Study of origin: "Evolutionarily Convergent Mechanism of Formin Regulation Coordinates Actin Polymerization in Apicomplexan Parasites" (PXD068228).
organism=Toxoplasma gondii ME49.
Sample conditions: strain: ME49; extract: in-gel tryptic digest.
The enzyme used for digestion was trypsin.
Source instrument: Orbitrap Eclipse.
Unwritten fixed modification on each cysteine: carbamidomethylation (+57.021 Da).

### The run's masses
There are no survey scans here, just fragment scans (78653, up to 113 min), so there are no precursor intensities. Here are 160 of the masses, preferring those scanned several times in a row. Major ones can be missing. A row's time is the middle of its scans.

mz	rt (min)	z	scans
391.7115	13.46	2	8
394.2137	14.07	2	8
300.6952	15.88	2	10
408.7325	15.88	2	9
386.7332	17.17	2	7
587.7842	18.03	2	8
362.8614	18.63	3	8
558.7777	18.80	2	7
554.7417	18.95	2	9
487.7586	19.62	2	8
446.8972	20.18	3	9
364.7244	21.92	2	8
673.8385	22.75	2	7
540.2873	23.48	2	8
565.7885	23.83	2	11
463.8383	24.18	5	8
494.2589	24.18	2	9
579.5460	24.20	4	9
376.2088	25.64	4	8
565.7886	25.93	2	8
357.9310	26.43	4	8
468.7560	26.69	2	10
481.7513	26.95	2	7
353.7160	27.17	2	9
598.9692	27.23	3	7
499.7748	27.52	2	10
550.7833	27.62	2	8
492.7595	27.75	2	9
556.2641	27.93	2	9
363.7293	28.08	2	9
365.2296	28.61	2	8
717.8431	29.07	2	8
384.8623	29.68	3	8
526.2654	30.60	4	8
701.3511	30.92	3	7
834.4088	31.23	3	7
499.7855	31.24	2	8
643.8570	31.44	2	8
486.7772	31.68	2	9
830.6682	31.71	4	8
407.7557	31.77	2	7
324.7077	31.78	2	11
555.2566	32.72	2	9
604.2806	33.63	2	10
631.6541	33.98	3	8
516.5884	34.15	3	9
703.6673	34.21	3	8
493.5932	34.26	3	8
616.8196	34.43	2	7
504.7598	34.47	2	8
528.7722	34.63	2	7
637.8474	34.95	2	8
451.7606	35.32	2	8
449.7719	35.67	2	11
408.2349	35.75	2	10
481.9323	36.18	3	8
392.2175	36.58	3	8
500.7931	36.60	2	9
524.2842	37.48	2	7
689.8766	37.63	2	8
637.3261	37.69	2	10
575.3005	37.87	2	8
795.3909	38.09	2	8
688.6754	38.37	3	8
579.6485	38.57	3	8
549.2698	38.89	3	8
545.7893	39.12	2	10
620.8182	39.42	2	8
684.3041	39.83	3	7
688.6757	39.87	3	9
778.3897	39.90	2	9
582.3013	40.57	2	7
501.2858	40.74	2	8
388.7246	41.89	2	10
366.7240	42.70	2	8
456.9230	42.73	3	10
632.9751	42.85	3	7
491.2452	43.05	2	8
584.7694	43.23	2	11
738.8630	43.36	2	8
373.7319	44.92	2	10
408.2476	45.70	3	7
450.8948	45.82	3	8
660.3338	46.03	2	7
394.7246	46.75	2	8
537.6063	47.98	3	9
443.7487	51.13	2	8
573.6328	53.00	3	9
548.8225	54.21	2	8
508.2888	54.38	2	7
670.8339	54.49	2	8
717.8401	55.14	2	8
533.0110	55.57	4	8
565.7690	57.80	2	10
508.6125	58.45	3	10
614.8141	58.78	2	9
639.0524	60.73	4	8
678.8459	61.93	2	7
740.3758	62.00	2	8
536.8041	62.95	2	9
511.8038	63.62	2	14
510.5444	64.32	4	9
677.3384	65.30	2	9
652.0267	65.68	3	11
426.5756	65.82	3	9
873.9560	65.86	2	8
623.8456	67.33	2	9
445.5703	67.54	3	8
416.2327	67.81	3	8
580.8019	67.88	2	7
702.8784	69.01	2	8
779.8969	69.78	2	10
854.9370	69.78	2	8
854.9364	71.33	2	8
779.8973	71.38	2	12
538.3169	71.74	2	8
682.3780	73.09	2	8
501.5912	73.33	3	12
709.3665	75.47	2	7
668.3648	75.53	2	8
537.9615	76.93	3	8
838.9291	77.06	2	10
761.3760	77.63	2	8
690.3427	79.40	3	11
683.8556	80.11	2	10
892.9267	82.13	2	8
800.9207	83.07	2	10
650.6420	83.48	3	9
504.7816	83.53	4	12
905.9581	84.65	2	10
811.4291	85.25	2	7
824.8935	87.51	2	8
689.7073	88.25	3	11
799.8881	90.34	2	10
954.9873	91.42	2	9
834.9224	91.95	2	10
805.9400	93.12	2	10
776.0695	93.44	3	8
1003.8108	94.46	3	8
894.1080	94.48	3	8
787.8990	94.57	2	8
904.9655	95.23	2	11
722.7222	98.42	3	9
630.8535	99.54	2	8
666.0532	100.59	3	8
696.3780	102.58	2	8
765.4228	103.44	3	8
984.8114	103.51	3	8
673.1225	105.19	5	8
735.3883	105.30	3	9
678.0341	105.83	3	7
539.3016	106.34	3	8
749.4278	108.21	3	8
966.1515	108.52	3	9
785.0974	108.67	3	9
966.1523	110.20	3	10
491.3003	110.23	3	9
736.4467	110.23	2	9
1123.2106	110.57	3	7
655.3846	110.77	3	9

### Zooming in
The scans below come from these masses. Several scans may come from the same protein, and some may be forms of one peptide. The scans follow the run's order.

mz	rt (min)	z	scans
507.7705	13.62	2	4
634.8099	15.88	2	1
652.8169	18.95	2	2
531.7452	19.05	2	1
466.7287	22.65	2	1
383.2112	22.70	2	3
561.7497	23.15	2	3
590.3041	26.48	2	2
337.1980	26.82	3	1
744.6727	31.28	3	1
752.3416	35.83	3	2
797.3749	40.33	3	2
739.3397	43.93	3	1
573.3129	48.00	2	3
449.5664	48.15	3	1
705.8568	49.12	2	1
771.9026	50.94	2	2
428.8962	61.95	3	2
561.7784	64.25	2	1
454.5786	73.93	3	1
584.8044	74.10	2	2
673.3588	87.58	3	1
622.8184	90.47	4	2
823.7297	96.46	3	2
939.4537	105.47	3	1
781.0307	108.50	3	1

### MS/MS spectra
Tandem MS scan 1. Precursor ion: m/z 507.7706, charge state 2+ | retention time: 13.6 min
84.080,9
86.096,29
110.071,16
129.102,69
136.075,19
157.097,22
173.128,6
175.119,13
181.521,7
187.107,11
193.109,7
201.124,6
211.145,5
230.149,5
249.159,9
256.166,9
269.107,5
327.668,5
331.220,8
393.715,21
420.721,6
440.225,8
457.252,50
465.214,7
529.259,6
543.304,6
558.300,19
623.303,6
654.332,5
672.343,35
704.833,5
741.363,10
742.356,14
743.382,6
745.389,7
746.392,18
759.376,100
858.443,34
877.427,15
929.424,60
Peak identities: y1 175.119 | y4 457.252 | y5 558.300 | y6 672.343 | y7 759.376 | y8 858.443 | b2 157.097 | b3 256.166 | y4-NH3 440.225 | y6-H2O 654.332 | y6-H2O 2+ 327.668 | y7-H2O 741.363 | y8-H2O 2+ 420.721 | a2 129.102 | VS internal 187.107
Peptide call: GVVSNTPGQR (0.99)
Protein: Cysteine repeat modular protein A (TGRH88_069420, A0A7J6K144)

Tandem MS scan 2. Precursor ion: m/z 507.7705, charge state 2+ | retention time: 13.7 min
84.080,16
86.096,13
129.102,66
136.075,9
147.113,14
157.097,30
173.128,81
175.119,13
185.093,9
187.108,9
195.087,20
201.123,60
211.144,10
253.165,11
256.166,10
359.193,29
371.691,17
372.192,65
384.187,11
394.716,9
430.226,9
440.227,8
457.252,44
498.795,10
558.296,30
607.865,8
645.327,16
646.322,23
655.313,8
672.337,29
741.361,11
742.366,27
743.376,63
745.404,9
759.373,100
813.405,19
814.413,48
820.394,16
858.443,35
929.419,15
Same precursor as scan 1 and at about the same time. Recurring here: scan 1's b2, b3, y1, y4, y6, y7 and y8.
Peak identities: y1 175.119 | y4 457.252 | y6 672.337 | y7 759.373 | y8 858.443 | b2 157.097 | b3 256.166 | y4-NH3 440.227 | y6-NH3 655.313 | y7-H2O 741.361 | a2 129.102 | TPGQ internal 384.187
Peptide call: GVVSNTPGQR (0.99)
Protein: Cysteine repeat modular protein A (TGRH88_069420, A0A7J6K144)

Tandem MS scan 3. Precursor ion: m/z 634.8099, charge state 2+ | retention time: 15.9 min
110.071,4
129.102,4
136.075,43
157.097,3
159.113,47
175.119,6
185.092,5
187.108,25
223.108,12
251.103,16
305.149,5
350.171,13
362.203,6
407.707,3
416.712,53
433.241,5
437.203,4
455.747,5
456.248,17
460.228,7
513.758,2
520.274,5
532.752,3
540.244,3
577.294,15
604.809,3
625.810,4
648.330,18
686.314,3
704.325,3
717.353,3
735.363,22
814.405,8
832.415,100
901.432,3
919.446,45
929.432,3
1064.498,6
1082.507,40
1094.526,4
Peak identities: y3 362.203 | y4 433.241 | y5 520.274 | y6 577.294 | y7 648.330 | y8 735.363 | y9 832.415 | y9 2+ 416.712 | y10 919.446 | y10 2+ 460.228 | y11 1082.507 | b2 187.108 | b3 350.171 | b4 437.203 | y1-H2O 129.102 | y8-H2O 717.353 | y9-H2O 814.405 | y9-H2O 2+ 407.707 | y10-H2O 901.432 | y11-H2O 1064.498 | y11-H2O 2+ 532.752 | a2 159.113 | p-H2O 2+ 625.810 | SP-CO internal 157.097 | SP internal 185.092 | YS-CO internal 223.108 | YS internal 251.103 | imm(Y) 136.075
Peptide call: SVYSPSAGSASQK (0.99)
Protein: Cysteine repeat modular protein A (TGRH88_069420, A0A7J6K144)

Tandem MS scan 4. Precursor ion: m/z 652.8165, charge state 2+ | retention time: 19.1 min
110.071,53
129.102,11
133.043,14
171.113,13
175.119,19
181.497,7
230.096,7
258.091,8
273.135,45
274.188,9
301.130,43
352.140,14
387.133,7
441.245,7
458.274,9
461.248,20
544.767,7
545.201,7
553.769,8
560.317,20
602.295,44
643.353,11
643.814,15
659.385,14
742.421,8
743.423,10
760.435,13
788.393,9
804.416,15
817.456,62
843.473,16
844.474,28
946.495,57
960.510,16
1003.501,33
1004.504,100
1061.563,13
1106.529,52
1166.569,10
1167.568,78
Peak identities: y1 175.119 | y4 461.248 | y5 560.317 | y6 659.385 | y7 760.435 | y8 817.456 | y9 946.495 | y10 1106.529 | y10 2+ 553.769 | y11 2+ 602.295 | b5 545.201 | y7-H2O 742.421 | y10-H2O 2+ 544.767 | a2 171.113 | p-H2O 2+ 643.814 | PCE internal 387.133 | imm(C(cam)) 133.043
Peptide call: TPCEGTVVAQSR (0.99)
Protein: Cysteine repeat modular protein A (TGRH88_069420, A0A7J6K144)

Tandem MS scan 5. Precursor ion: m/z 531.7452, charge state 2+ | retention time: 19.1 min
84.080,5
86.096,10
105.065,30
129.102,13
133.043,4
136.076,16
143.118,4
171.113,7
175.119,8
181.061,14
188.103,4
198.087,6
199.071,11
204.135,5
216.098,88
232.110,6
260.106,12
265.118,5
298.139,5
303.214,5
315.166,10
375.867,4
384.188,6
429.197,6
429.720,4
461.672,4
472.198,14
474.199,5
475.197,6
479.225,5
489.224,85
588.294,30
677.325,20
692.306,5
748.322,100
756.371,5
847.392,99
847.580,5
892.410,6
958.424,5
Peak identities: y1 175.119 | y4 489.224 | y5 588.294 | y6 748.322 | y7 847.392 | b2 216.098 | b3 315.166 | b4 475.197 | y4-NH3 472.198 | y8-NH3 958.424 | b2-H2O 198.087 | b2-NH3 199.071 | b3-NH3 298.139 | a2 188.103 | VC-CO internal 232.110 | VC internal 260.106 | imm(C(cam)) 133.043
Peptide call: SQVCVPCGR (0.99)
Protein: Cysteine repeat modular protein A (TGRH88_069420, A0A7J6K144)

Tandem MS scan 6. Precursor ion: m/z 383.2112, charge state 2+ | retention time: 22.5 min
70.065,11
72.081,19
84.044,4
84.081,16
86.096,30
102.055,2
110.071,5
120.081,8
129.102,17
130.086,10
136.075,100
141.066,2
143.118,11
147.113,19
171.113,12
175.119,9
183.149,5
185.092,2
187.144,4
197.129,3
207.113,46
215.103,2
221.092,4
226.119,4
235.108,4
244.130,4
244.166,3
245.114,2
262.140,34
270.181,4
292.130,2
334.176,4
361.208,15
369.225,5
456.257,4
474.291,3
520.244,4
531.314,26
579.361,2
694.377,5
Peak identities: y1 147.113 | y2 262.140 | y3 361.208 | y4 474.291 | y5 531.314 | y6 694.377 | b2 235.108 | b3 292.130 | y1-H2O 129.102 | y1-NH3 130.086 | y2-H2O 244.130 | y2-NH3 245.114 | a2 207.113 | GL-CO internal 143.118 | GL internal 171.113 | VD internal 215.103 | YG internal 221.092 | GLV internal 270.181 | YGL internal 334.176 | imm(V) 72.081 | imm(K-NH3) 84.081 | imm(L/I) 86.096 | imm(Y) 136.075
Peptide call: AYGLVDK (0.99)
Protein: Cysteine repeat modular protein A (TGRH88_069420, A0A7J6K144)

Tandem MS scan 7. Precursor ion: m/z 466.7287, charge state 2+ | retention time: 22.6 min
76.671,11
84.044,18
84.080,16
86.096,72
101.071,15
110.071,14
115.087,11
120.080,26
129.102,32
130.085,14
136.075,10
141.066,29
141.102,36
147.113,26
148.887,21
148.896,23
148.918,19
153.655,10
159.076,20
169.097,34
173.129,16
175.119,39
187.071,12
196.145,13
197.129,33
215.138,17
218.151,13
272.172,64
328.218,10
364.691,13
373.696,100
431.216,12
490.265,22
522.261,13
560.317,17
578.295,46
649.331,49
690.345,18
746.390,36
Peak identities: y1 147.113 | y2 218.151 | y5 578.295 | y6 649.331 | y7 746.390 | y7 2+ 373.696 | b2 187.071 | y1-H2O 129.102 | y1-NH3 130.085 | y7-H2O 2+ 364.691 | a2 159.076 | imm(K-NH3) 84.080
Peptide call: ADPASSWAK (0.99)
Protein: Cysteine repeat modular protein A (TGRH88_069420, A0A7J6K144)

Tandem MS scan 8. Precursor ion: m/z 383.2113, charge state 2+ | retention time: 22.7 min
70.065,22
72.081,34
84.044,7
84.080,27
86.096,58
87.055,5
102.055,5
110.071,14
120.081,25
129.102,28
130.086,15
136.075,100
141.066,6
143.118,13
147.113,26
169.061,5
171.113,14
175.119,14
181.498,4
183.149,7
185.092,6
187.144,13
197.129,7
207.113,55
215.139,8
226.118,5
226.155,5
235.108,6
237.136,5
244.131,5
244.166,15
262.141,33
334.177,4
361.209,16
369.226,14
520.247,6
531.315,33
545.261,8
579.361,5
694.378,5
Same precursor as scan 6 and at about the same time. The peaks in common include that scan's b2, y1, y2, y3, y5 and y6.
Peak identities: y1 147.113 | y2 262.141 | y3 361.209 | y5 531.315 | y6 694.378 | b2 235.108 | y1-H2O 129.102 | y1-NH3 130.086 | y2-H2O 244.131 | a2 207.113 | GL-CO internal 143.118 | GL internal 171.113 | YGL internal 334.177 | imm(V) 72.081 | imm(K-NH3) 84.080 | imm(L/I) 86.096 | imm(Y) 136.075
Peptide call: AYGLVDK (0.99)
Protein: Cysteine repeat modular protein A (TGRH88_069420, A0A7J6K144)

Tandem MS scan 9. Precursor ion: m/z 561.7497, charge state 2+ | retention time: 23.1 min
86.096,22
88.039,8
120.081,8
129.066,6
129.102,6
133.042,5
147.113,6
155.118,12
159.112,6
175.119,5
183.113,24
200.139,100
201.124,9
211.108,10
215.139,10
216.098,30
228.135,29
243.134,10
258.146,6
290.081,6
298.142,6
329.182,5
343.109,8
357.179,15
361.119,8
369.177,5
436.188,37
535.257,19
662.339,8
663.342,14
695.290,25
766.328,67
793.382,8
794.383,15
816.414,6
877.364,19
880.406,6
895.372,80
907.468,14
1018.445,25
Peak identities: y1 147.113 | y3 436.188 | y4 535.257 | y5 695.290 | y6 766.328 | y7 895.372 | b2 228.135 | b3 357.179 | y1-H2O 129.102 | y2-H2O 258.146 | y7-H2O 877.364 | b2-NH3 211.108 | a2 200.139 | a3 329.182 | LE-CO internal 215.139 | LE internal 243.134 | CE internal 290.081 | EAC-H2O internal 343.109 | EAC internal 361.119 | imm(L/I) 86.096 | imm(C(cam)) 133.042
Peptide call: NLEACVCEK (0.99)
Protein: Cysteine repeat modular protein A (TGRH88_069420, A0A7J6K144)

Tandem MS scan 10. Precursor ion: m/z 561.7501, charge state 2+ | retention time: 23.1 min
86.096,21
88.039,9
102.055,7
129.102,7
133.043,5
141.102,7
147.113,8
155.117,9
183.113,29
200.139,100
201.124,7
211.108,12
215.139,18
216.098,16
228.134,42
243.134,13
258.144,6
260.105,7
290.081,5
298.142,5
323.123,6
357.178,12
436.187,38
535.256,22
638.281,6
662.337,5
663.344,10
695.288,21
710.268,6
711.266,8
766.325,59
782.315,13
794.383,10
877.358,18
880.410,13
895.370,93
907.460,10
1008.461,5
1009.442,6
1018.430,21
The same precursor as scan 9 and at about the same time. Shared peaks include that scan's b2, b3, y1, y3, y4, y5, y6 and y7.
Peak identities: y1 147.113 | y3 436.187 | y4 535.256 | y5 695.288 | y6 766.325 | y7 895.370 | y8 1008.461 | b2 228.134 | b3 357.178 | y1-H2O 129.102 | y2-H2O 258.144 | y7-H2O 877.358 | b2-NH3 211.108 | a2 200.139 | LE-CO internal 215.139 | LE internal 243.134 | CV internal 260.105 | CE internal 290.081 | imm(L/I) 86.096 | imm(E) 102.055 | imm(C(cam)) 133.043
Peptide call: NLEACVCEK (0.99)
Protein: Cysteine repeat modular protein A (TGRH88_069420, A0A7J6K144)

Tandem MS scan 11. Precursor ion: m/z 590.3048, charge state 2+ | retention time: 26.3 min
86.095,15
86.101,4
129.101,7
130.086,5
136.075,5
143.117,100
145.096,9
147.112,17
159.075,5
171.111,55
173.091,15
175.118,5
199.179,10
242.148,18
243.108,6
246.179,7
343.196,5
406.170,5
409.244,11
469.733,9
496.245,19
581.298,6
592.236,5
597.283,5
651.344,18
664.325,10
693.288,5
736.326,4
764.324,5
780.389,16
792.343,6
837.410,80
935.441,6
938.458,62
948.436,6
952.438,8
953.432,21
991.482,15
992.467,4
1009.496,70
Peak identities: y1 147.112 | y2 246.179 | y3 409.244 | y5 651.344 | y6 780.389 | y7 837.410 | y8 938.458 | y8 2+ 469.733 | y9 1009.496 | b2 171.111 | b3 242.148 | b4 343.196 | y1-H2O 129.101 | y1-NH3 130.086 | y9-H2O 991.482 | y9-NH3 992.467 | y9-H2O 2+ 496.245 | a2 143.117 | p-H2O 2+ 581.298 | AT-CO internal 145.096 | TG internal 159.075 | AT internal 173.091 | NQ internal 243.108 | NQY internal 406.170 | imm(L/I) 86.095 | imm(Y) 136.075
Peptide call: GIATGENQYVK (0.99)
Protein: Cysteine repeat modular protein A (TGRH88_069420, A0A7J6K144)

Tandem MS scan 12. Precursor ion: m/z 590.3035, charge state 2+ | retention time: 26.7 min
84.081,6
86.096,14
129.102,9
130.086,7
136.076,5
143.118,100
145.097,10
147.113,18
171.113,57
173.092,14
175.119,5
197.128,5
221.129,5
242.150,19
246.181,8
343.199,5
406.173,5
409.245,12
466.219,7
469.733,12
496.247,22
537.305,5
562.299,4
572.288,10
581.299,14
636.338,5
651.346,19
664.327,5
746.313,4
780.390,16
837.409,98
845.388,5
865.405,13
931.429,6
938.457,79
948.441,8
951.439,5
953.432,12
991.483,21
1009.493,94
The same precursor as scan 11 and at about the same time. The peaks in common include scan 11's y2, y3, y5, y6, y7, y8, y8 2+ and y9.
Peak identities: y1 147.113 | y2 246.181 | y3 409.245 | y4 537.305 | y5 651.346 | y6 780.390 | y7 837.409 | y8 938.457 | y8 2+ 469.733 | y9 1009.493 | b2 171.113 | b3 242.150 | b4 343.199 | y1-H2O 129.102 | y1-NH3 130.086 | y9-H2O 991.483 | y9-H2O 2+ 496.247 | a2 143.118 | p-H2O 2+ 581.299 | AT-CO internal 145.097 | AT internal 173.092 | NQY internal 406.173 | imm(K-NH3) 84.081 | imm(L/I) 86.096 | imm(Y) 136.076
Peptide call: GIATGENQYVK (0.99)
Protein: Cysteine repeat modular protein A (TGRH88_069420, A0A7J6K144)

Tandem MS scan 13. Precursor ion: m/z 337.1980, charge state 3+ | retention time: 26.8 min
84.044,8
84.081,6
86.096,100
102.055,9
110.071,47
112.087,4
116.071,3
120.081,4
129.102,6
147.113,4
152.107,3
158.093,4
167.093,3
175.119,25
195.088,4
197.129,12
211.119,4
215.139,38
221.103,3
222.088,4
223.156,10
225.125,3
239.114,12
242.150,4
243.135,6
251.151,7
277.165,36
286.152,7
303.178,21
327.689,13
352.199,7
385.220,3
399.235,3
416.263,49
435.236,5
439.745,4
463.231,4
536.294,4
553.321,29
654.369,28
Peak identities: y1 175.119 | y2 303.178 | y3 416.263 | y4 553.321 | y4 2+ 277.165 | y5 654.369 | y5 2+ 327.689 | b2 243.135 | y1-NH3 158.093 | y2-NH3 286.152 | y3-NH3 399.235 | y4-NH3 536.294 | y7-H2O 2+ 439.745 | b2-H2O 225.125 | a2 215.139 | TH-CO internal 211.119 | TH-H2O internal 221.103 | HI-CO internal 223.156 | TH internal 239.114 | IQ internal 242.150 | HI internal 251.151 | LTH internal 352.199 | imm(E-H2O) 84.044 | imm(L/I) 86.096 | imm(E) 102.055 | imm(H) 110.071 | imm(R-NH3) 112.087
Peptide call: LELTHIQR (0.99)
Protein: Cysteine repeat modular protein A (TGRH88_069420, A0A7J6K144)

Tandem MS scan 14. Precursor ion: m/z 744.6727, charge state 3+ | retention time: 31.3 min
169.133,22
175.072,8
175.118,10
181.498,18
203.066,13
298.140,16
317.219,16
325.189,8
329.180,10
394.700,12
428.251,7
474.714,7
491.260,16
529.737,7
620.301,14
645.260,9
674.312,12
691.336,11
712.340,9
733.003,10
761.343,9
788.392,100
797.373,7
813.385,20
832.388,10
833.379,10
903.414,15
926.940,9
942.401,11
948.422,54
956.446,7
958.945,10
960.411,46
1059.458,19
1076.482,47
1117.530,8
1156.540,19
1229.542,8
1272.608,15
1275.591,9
Peak identities: y1 175.118 | y4 491.260 | y5 620.301 | y6 691.336 | y7 788.392 | y7 2+ 394.700 | y8 948.422 | y8 2+ 474.714 | y9 1076.482 | y11 1272.608 | y17 2+ 958.945 | b2 203.066 | b7 712.340 | b8 813.385 | b9 960.411 | b11 1156.540 | y6-NH3 674.312 | y9-NH3 1059.458 | y9-H2O 2+ 529.737 | y17-CH4SO 2+ 926.940 | b3-H2O 298.140 | b9-H2O 942.401 | a2 175.072 | PVQ internal 325.189
Peptide call: DSLTASHTM[+15.9949]PVQCPAETNTR (0.99)
Protein: Cysteine repeat modular protein A (TGRH88_069420, A0A7J6K144)

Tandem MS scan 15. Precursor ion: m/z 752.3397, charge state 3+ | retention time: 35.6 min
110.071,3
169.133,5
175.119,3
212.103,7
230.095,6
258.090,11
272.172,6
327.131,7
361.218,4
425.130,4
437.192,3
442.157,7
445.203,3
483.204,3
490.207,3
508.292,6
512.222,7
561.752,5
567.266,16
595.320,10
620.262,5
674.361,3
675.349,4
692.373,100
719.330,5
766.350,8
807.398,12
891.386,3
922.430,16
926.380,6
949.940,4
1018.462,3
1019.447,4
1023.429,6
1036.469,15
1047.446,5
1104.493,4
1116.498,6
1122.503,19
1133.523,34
Peak identities: y1 175.119 | y3 361.218 | y4 508.292 | y5 595.320 | y6 692.373 | y7 807.398 | y8 922.430 | y9 1036.469 | y10 1133.523 | y10 2+ 567.266 | y17 2+ 949.940 | b6 719.330 | b10 1122.503 | b10 2+ 561.752 | y6-H2O 674.361 | y6-NH3 675.349 | y9-H2O 1018.462 | y9-NH3 1019.447 | y10-NH3 1116.498 | b8-H2O 2+ 445.203 | b10-H2O 1104.493 | a2 169.133 | NP internal 212.103 | PC-CO internal 230.095 | PC internal 258.090 | PND internal 327.131 | PNDD internal 442.157 | PCPQ internal 483.204 | PCPQH internal 620.262 | imm(H) 110.071
Peptide call: VPCPQHSTTNPNDDPSFVSR (0.90)
Protein: Cysteine repeat modular protein A (TGRH88_069420, A0A7J6K144)

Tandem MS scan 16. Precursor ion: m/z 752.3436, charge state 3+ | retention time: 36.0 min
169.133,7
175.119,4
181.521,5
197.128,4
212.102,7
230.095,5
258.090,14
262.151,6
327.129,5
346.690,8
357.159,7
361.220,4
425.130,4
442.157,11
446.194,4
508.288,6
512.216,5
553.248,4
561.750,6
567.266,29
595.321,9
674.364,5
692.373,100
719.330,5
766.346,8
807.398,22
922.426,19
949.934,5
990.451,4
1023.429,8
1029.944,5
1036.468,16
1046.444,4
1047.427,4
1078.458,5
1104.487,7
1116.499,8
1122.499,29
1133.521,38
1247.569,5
The same precursor as scan 15 and at about the same time. The peaks in common include that scan's y5, y6, y7, y8, y9, y10, y10 2+ and y17 2+.
Peak identities: y1 175.119 | y2 262.151 | y3 361.220 | y4 508.288 | y5 595.321 | y6 692.373 | y6 2+ 346.690 | y7 807.398 | y8 922.426 | y9 1036.468 | y10 1133.521 | y10 2+ 567.266 | y11 1247.569 | y17 2+ 949.934 | y18 2+ 1029.944 | b2 197.128 | b3 357.159 | b6 719.330 | b10 1122.499 | b10 2+ 561.750 | y6-H2O 674.364 | y10-NH3 1116.499 | b9-H2O 990.451 | b10-H2O 1104.487 | a2 169.133 | NP internal 212.102 | PC-CO internal 230.095 | PC internal 258.090 | PND internal 327.129 | PNDD internal 442.157
Peptide call: VPCPQHSTTNPNDDPSFVSR (0.99)
Protein: Cysteine repeat modular protein A (TGRH88_069420, A0A7J6K144)

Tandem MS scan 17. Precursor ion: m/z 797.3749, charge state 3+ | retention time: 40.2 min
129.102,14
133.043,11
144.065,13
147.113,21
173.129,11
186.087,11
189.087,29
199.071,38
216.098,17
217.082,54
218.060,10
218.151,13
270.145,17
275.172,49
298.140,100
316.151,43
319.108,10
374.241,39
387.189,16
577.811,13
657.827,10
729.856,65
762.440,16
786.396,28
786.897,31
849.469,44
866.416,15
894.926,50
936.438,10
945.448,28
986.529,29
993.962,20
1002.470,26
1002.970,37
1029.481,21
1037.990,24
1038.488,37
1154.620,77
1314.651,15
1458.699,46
Peak identities: y1 147.113 | y2 218.151 | y3 275.172 | y4 374.241 | y8 762.440 | y9 849.469 | y10 986.529 | y12 1154.620 | y12 2+ 577.811 | y13 1314.651 | y13 2+ 657.827 | y15 1458.699 | y15 2+ 729.856 | y16 2+ 786.396 | y17 2+ 866.416 | y18 2+ 894.926 | y19 2+ 945.448 | y20 2+ 1002.470 | y21 2+ 1037.990 | b2 217.082 | b3 316.151 | b4 387.189 | y1-H2O 129.102 | y19-H2O 2+ 936.438 | y20-NH3 2+ 993.962 | y21-NH3 2+ 1029.481 | b2-H2O 199.071 | b3-H2O 298.140 | a2 189.087 | AN internal 186.087 | NT internal 216.098 | GC internal 218.060 | TGC internal 319.108 | imm(C(cam)) 133.043 | y16 2+ isotope 786.897 | y20 2+ isotope 1002.970 | y21 2+ isotope 1038.488
Peptide call: DTVANTGCIGSCPAHSSTTVVGAK (0.99)
Protein: Cysteine repeat modular protein A (TGRH88_069420, A0A7J6K144)

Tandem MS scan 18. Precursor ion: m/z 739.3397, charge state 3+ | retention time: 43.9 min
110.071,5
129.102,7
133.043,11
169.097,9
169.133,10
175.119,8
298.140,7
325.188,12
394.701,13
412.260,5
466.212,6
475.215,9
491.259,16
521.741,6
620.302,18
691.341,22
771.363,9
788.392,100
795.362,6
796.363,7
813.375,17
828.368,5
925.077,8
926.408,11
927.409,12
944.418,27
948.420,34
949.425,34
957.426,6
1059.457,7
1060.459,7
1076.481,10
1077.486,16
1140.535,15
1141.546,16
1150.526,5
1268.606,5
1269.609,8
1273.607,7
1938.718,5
Relative to scan 14, the neutral mass is about 16.00 Da lighter. Shared peaks include that scan's y1, y4, y5, y6, y7, y7 2+, y8 and y9. Shifted by that mass: scan 14's b9 to 944.418, b11 to 1140.535.
Peak identities: y1 175.119 | y4 491.259 | y5 620.302 | y6 691.341 | y7 788.392 | y7 2+ 394.701 | y8 948.420 | y9 1076.481 | b8 813.375 | b9 944.418 | b11 1140.535 | b12 1268.606 | y7-NH3 771.363 | y9-NH3 1059.457 | b3-H2O 298.140 | b8-H2O 795.362 | b9-H2O 926.408 | PA internal 169.097 | PVQ internal 325.188 | imm(H) 110.071 | imm(C(cam)) 133.043 | b9-H2O isotope 927.409 | y8 isotope 949.425 | y9-NH3 isotope 1060.459 | b11 isotope 1141.546
Peptide call: DSLTASHTMPVQCPAETNTR (0.90)
Protein: Cysteine repeat modular protein A (TGRH88_069420, A0A7J6K144)

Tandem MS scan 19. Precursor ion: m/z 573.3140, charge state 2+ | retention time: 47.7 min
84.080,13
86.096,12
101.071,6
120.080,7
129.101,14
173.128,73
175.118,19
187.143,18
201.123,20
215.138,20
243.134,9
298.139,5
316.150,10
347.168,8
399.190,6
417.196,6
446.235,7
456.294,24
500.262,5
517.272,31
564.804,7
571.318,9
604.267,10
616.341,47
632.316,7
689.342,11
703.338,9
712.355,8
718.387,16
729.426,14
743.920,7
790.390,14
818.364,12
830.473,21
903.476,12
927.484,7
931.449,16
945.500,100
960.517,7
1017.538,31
Peak identities: y1 175.118 | y3 347.168 | y4 446.235 | y5 517.272 | y6 616.341 | y7 729.426 | y8 830.473 | y9 945.500 | b2 201.123 | b3 316.150 | b4 417.196 | y9-H2O 927.484 | b3-H2O 298.139 | b4-H2O 399.190 | a2 173.128 | p-NH3 2+ 564.804 | TL-CO internal 187.143 | TL internal 215.138 | imm(L/I) 86.096
Peptide call: TVDTLVAVGDR (0.99)
Protein: Cysteine repeat modular protein A (TGRH88_069420, A0A7J6K144)
Probable co-eluting peptide: LELTGPVCTR (2+), giving b2 243.134 | y5 632.316 | y6 689.342 | y7 790.390 | y8 903.476

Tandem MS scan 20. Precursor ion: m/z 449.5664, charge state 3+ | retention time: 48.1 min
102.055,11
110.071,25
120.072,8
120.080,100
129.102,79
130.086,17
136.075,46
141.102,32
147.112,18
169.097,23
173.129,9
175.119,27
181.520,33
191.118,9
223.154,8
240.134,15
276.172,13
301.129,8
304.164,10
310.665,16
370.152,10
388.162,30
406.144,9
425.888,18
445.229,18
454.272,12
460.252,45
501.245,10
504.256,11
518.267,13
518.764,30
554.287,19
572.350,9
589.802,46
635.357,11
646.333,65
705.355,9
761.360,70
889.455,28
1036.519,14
Peak identities: y1 175.119 | y2 304.164 | y4 460.252 | y5 646.333 | y6 761.360 | y7 889.455 | y7 2+ 445.229 | y8 1036.519 | y8 2+ 518.764 | y9 2+ 554.287 | y10 2+ 589.802 | y11 3+ 425.888 | b2 169.097 | b3 240.134 | a2 141.102 | FK internal 276.172 | imm(E) 102.055 | imm(F) 120.080
Peptide call: APAAFKDWGVER (0.99)
Protein: Cysteine repeat modular protein A (TGRH88_069420, A0A7J6K144)

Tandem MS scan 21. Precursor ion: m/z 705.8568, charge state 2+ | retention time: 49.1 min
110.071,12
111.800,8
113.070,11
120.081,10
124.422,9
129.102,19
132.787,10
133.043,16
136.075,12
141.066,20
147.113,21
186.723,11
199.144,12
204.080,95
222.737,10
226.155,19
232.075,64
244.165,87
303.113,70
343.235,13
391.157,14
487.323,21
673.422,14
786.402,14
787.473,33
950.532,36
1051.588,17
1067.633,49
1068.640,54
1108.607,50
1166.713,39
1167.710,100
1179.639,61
Peak identities: y1 147.113 | y4 487.323 | y6 673.422 | y7 787.473 | y8 950.532 | y9 1051.588 | y10 1108.607 | y11 1179.639 | b2 232.075 | b3 303.113 | y1-H2O 129.102 | a1 133.043 | a2 204.080 | imm(Y) 136.075
Peptide call: CAAGTYNSVNLIK (0.99)
Protein: Cysteine repeat modular protein A (TGRH88_069420, A0A7J6K144)

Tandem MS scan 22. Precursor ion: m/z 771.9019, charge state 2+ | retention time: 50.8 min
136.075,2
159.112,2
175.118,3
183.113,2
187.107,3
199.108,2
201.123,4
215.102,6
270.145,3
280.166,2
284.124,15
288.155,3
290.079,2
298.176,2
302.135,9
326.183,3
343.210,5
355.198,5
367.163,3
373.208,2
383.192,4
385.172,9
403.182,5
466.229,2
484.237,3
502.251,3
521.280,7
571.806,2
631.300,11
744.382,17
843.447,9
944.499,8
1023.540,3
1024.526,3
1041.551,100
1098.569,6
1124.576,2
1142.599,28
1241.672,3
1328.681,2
Peak identities: y1 175.118 | y3 343.210 | y5 631.300 | y6 744.382 | y7 843.447 | y8 944.499 | y9 1041.551 | y9 2+ 521.280 | y10 1142.599 | y10 2+ 571.806 | y11 1241.672 | y12 1328.681 | b2 215.102 | b3 302.135 | b5 502.251 | y3-NH3 326.183 | y9-H2O 1023.540 | y9-NH3 1024.526 | y10-H2O 1124.576 | b3-H2O 284.124 | b4-H2O 383.192 | b5-H2O 484.237 | a2 187.107 | VT-H2O internal 183.113 | TP internal 199.108 | VT internal 201.123 | SVT-H2O internal 270.145 | VTP-H2O internal 280.166 | SVT internal 288.155 | VTP internal 298.176 | DSVT internal 403.182
Peptide call: VDSVTPTVICQPAR (0.99)
Protein: Cysteine repeat modular protein A (TGRH88_069420, A0A7J6K144)

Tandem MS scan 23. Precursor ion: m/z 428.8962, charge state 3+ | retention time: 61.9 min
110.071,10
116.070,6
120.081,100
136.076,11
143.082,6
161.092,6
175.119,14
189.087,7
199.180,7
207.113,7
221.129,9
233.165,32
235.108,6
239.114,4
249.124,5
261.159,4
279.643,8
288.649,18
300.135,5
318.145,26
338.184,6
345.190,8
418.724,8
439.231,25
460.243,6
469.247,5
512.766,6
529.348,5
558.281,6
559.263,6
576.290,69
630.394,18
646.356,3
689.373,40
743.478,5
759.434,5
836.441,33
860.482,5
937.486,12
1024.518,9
Peak identities: y1 175.119 | y2 338.184 | y3 439.231 | y4 576.290 | y4 2+ 288.649 | y5 689.373 | y5 2+ 345.190 | y6 836.441 | y6 2+ 418.724 | y7 937.486 | y7 2+ 469.247 | y8 1024.518 | y8 2+ 512.766 | b2 261.159 | y4-H2O 558.281 | y4-NH3 559.263 | y4-H2O 2+ 279.643 | y7-H2O 2+ 460.243 | a2 233.165 | ST-CO internal 161.092 | ST internal 189.087 | FS-CO internal 207.113 | TF-CO internal 221.129 | FS internal 235.108 | HT internal 239.114 | TF internal 249.124 | imm(H) 110.071 | imm(F) 120.081 | imm(Y) 136.076
Peptide call: LFSTFIHTYR (0.99)
Protein: Cysteine repeat modular protein A (TGRH88_069420, A0A7J6K144)

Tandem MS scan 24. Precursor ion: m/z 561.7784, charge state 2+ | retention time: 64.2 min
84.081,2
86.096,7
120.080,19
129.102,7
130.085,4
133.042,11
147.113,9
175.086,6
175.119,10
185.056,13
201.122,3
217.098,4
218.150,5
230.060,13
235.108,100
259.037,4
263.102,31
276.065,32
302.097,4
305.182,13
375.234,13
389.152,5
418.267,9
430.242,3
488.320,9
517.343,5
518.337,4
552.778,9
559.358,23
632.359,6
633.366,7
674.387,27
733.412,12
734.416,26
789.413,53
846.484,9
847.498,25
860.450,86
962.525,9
Peak identities: y1 175.119 | y3 375.234 | y4 488.320 | y5 559.358 | y6 674.387 | y7 789.413 | y8 860.450 | b2 263.102 | a2 235.108 | p-H2O 2+ 552.778 | TV internal 201.122 | ADD internal 302.097 | imm(L/I) 86.096 | imm(F) 120.080
Peptide call: DFADDALTVR (0.90)
Protein: Cysteine repeat modular protein A (TGRH88_069420, A0A7J6K144)
Probable co-eluting peptide: CDLTDVLSAK (2+), giving y1 147.113 | y2 218.150 | b2 276.065 | y3 305.182 | b3 389.152 | y4 418.267 | y6 632.359 | y7 733.412

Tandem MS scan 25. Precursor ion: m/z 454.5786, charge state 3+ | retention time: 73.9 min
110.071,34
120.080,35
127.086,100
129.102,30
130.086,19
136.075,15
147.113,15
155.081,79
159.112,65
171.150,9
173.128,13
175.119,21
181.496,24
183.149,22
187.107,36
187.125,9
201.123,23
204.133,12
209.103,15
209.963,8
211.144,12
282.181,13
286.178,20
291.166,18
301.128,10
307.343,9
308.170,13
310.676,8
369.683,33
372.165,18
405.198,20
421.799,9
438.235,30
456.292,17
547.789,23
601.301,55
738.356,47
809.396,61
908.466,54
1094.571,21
Peak identities: y1 147.113 | y2 204.133 | y3 291.166 | y4 438.235 | y5 601.301 | y6 738.356 | y6 2+ 369.683 | y7 809.396 | y7 2+ 405.198 | y8 908.466 | y10 1094.571 | y10 2+ 547.789 | b2 155.081 | y1-H2O 129.102 | y1-NH3 130.086 | y2-NH3 187.107 | a2 127.086 | IS-CO internal 173.128 | PI-CO internal 183.149 | IS internal 201.123 | AH internal 209.103 | PI internal 211.144 | SVV internal 286.178 | HY internal 301.128 | VAH internal 308.170 | AHY internal 372.165 | imm(H) 110.071 | imm(F) 120.080 | imm(Y) 136.075
Peptide call: GPISVVAHYFSGK (0.99)
Protein: Cysteine repeat modular protein A (TGRH88_069420, A0A7J6K144)

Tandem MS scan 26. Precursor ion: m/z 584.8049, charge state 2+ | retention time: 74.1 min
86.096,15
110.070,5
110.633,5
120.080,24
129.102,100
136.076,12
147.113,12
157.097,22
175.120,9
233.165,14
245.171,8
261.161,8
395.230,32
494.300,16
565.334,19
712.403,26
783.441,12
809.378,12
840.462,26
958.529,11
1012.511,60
Peak identities: y1 147.113 | y3 395.230 | y4 494.300 | y5 565.334 | y6 712.403 | y7 783.441 | y8 840.462 | y10 1012.511 | b2 157.097 | a2 129.102 | imm(F) 120.080
Peptide call: GVGDGAFAVFTK (0.99)
Protein: Cysteine repeat modular protein A (TGRH88_069420, A0A7J6K144)

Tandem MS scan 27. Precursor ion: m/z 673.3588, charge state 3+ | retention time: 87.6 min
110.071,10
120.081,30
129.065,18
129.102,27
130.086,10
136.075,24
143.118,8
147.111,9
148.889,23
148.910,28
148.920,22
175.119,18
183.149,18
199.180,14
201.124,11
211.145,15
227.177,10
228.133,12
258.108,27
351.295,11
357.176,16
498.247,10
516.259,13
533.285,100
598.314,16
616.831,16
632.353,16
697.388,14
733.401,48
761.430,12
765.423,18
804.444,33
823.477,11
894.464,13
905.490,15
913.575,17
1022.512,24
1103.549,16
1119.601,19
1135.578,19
Peak identities: y1 175.119 | y4 533.285 | y5 632.353 | y6 733.401 | y7 804.444 | y8 905.490 | b2 129.065 | b3 258.108 | b4 357.176 | b6 598.314 | b7 697.388 | y4-NH3 516.259 | y10-H2O 1103.549 | SL internal 201.124 | VQ internal 228.133 | imm(F) 120.081
Peptide call: GAEVQIVSLDTTATVPNFR (0.99)
Protein: Cysteine repeat modular protein A (TGRH88_069420, A0A7J6K144)

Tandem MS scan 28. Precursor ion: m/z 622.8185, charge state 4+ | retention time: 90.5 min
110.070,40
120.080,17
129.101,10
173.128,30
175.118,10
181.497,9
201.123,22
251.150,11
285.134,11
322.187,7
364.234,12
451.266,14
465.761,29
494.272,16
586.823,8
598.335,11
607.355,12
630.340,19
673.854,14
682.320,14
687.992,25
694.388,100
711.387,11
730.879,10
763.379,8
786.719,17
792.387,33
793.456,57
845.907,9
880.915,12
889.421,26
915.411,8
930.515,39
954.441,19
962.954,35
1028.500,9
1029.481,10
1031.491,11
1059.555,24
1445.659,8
Peak identities: y1 175.118 | y2 322.187 | y4 494.272 | y5 607.355 | y6 694.388 | y7 793.456 | y8 930.515 | y8 2+ 465.761 | y9 1059.555 | y10 2+ 586.823 | y11 2+ 630.340 | y12 2+ 673.854 | y13 2+ 730.879 | y15 2+ 845.907 | y16 2+ 889.421 | y17 2+ 962.954 | y18 2+ 1031.491 | y18 3+ 687.992 | y20 3+ 763.379 | y21 3+ 792.387 | b2 201.123 | b9 1028.500 | y16-NH3 2+ 880.915 | y17-NH3 2+ 954.441 | a2 173.128 | LH internal 251.150 | HF internal 285.134 | LLH internal 364.234 | SLLH internal 451.266 | imm(H) 110.070 | imm(F) 120.080
Peptide call: LSLLHFSDDNSSLEHVSLATFR (0.99)
Protein: Cysteine repeat modular protein A (TGRH88_069420, A0A7J6K144)

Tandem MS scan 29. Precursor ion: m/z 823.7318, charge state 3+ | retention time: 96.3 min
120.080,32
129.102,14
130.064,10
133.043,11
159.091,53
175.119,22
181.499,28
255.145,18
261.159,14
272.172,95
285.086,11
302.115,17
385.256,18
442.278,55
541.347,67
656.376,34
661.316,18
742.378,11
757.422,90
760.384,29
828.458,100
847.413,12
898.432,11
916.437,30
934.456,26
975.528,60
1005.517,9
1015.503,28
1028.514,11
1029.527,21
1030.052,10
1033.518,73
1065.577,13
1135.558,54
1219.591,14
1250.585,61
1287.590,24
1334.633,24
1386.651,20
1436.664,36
Peak identities: y1 175.119 | y2 272.172 | y3 385.256 | y4 442.278 | y5 541.347 | y6 656.376 | y7 757.422 | y8 828.458 | y9 975.528 | y10 1135.558 | y11 1250.585 | y12 1436.664 | b7 661.316 | b8 760.384 | b9 847.413 | b10 934.456 | b11 1033.518 | b12 1219.591 | b13 1334.633 | y2-NH3 255.145 | b8-H2O 742.378 | b10-H2O 916.437 | b11-H2O 1015.503 | a11 1005.517 | WD internal 302.115 | imm(F) 120.080 | imm(C(cam)) 133.043 | imm(W) 159.091
Peptide call: KTEGSGTVSSVWDCFATDVGLPR (0.99)
Protein: Cysteine repeat modular protein A (TGRH88_069420, A0A7J6K144)

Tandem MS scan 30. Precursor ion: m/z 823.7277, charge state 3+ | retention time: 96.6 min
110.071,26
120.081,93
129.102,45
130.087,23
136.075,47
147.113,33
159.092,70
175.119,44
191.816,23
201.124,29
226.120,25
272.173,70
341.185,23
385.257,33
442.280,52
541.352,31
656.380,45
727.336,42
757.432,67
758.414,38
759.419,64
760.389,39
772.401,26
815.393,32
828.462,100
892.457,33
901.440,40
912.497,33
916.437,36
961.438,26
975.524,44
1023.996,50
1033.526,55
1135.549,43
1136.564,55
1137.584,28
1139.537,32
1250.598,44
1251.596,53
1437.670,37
The same precursor as scan 29 and at about the same time. Recurring here: that scan's y4, y5, y6, y7, y8, y9, y10 and y11.
Peak identities: y1 175.119 | y2 272.173 | y3 385.257 | y4 442.280 | y5 541.352 | y6 656.380 | y7 757.432 | y8 828.462 | y9 975.524 | y10 1135.549 | y11 1250.598 | b8 760.389 | b11 1033.526 | b3-H2O 341.185 | b10-H2O 916.437 | b22-NH3 2+ 1139.537 | TV internal 201.124 | imm(F) 120.081 | imm(W) 159.092 | y11 isotope 1251.596
Peptide call: KTEGSGTVSSVWDCFATDVGLPR (0.99)
Protein: Cysteine repeat modular protein A (TGRH88_069420, A0A7J6K144)

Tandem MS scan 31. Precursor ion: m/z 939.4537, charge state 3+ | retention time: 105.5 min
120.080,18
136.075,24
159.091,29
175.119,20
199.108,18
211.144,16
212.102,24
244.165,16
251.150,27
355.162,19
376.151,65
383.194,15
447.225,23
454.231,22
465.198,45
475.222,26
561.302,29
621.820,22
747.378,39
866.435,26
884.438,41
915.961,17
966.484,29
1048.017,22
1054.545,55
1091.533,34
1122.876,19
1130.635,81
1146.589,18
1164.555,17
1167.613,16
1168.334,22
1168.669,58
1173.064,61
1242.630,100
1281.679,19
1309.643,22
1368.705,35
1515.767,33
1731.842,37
Peak identities: y1 175.119 | y5 561.302 | y6 747.378 | y7 884.438 | y9 1054.545 | y11 1281.679 | y12 1368.705 | y13 1515.767 | y15 1731.842 | y15 2+ 866.435 | y16 2+ 915.961 | y17 2+ 966.484 | y18 2+ 1048.017 | y19 2+ 1091.533 | y20 2+ 1173.064 | b2 199.108 | y20-NH3 2+ 1164.555 | b4-H2O 355.162 | b5-H2O 454.231 | LH internal 251.150 | imm(F) 120.080 | imm(Y) 136.075 | imm(W) 159.091
Peptide call: TPSSVYSYTVSEFSNLGLHWGTVER (0.99)
Protein: Cysteine repeat modular protein A (TGRH88_069420, A0A7J6K144)

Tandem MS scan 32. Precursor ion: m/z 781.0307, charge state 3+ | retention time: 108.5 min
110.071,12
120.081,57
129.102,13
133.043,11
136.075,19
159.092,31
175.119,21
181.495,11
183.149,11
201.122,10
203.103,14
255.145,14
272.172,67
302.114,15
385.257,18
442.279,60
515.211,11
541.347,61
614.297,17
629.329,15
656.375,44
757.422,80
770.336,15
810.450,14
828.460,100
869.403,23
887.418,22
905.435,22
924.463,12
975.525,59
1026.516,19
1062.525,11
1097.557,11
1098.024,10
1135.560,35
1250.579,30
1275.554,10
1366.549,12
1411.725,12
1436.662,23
Against scan 30, the neutral mass is about 128.09 Da lighter. The peaks in common include that scan's y4, y5, y6, y7, y8, y9, y10 and y11.
Peak identities: y1 175.119 | y2 272.172 | y3 385.257 | y4 442.279 | y5 541.347 | y6 656.375 | y7 757.422 | y8 828.460 | y9 975.525 | y10 1135.560 | y11 1250.579 | y12 1436.662 | b13 1366.549 | y2-NH3 255.145 | y8-H2O 810.450 | b6-H2O 515.211 | b10-H2O 887.418 | a2 203.103 | TV internal 201.122 | WD internal 302.114 | imm(F) 120.081 | imm(C(cam)) 133.043 | imm(W) 159.092
Peptide call: TEGSGTVSSVWDCFATDVGLPR (0.99)
Protein: Cysteine repeat modular protein A (TGRH88_069420, A0A7J6K144)

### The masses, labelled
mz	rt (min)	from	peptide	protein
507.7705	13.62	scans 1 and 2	GVVSNTPGQR	TGRH88_069420
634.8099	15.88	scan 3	SVYSPSAGSASQK	TGRH88_069420
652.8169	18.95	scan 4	TPCEGTVVAQSR	TGRH88_069420
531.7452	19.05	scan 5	SQVCVPCGR	TGRH88_069420
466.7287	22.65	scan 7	ADPASSWAK	TGRH88_069420
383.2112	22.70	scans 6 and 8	AYGLVDK	TGRH88_069420
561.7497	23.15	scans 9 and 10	NLEACVCEK	TGRH88_069420
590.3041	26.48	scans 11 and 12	GIATGENQYVK	TGRH88_069420
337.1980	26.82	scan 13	LELTHIQR	TGRH88_069420
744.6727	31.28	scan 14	DSLTASHTM[+15.9949]PVQCPAETNTR	TGRH88_069420
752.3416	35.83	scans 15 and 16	VPCPQHSTTNPNDDPSFVSR	TGRH88_069420
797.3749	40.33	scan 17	DTVANTGCIGSCPAHSSTTVVGAK	TGRH88_069420
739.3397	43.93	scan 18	DSLTASHTMPVQCPAETNTR	TGRH88_069420
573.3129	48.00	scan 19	TVDTLVAVGDR	TGRH88_069420
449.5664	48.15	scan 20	APAAFKDWGVER	TGRH88_069420
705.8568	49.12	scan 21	CAAGTYNSVNLIK	TGRH88_069420
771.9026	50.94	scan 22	VDSVTPTVICQPAR	TGRH88_069420
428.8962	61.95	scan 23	LFSTFIHTYR	TGRH88_069420
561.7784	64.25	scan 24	DFADDALTVR	TGRH88_069420
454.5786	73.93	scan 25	GPISVVAHYFSGK	TGRH88_069420
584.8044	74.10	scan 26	GVGDGAFAVFTK	TGRH88_069420
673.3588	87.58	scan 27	GAEVQIVSLDTTATVPNFR	TGRH88_069420
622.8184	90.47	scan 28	LSLLHFSDDNSSLEHVSLATFR	TGRH88_069420
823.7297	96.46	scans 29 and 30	KTEGSGTVSSVWDCFATDVGLPR	TGRH88_069420
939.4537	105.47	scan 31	TPSSVYSYTVSEFSNLGLHWGTVER	TGRH88_069420
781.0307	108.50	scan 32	TEGSGTVSSVWDCFATDVGLPR	TGRH88_069420

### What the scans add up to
- Scans 1, 2, 3, 4, 5, 6, 7, 8, 9, 10, 11, 12, 13, 14, 15, 16, 17, 18, 19, 20, 21, 22, 23, 24, 25, 26, 27, 28, 29, 30, 31 and 32: 25 peptides of Cysteine repeat modular protein A (TGRH88_069420, A0A7J6K144). These scans cover residues 693-704, 801-811, 831-853, 892-898, 912-934, 938-947, 952-963, 1044-1068, 1242-1264, 1298-1310, 1355-1376, 1381-1399, 1457-1464, 1504-1525, 1574-1597, 1640-1668, 1704-1712, 1820-1833, 1839-1848 and 1895-1914 of its 3133 residues.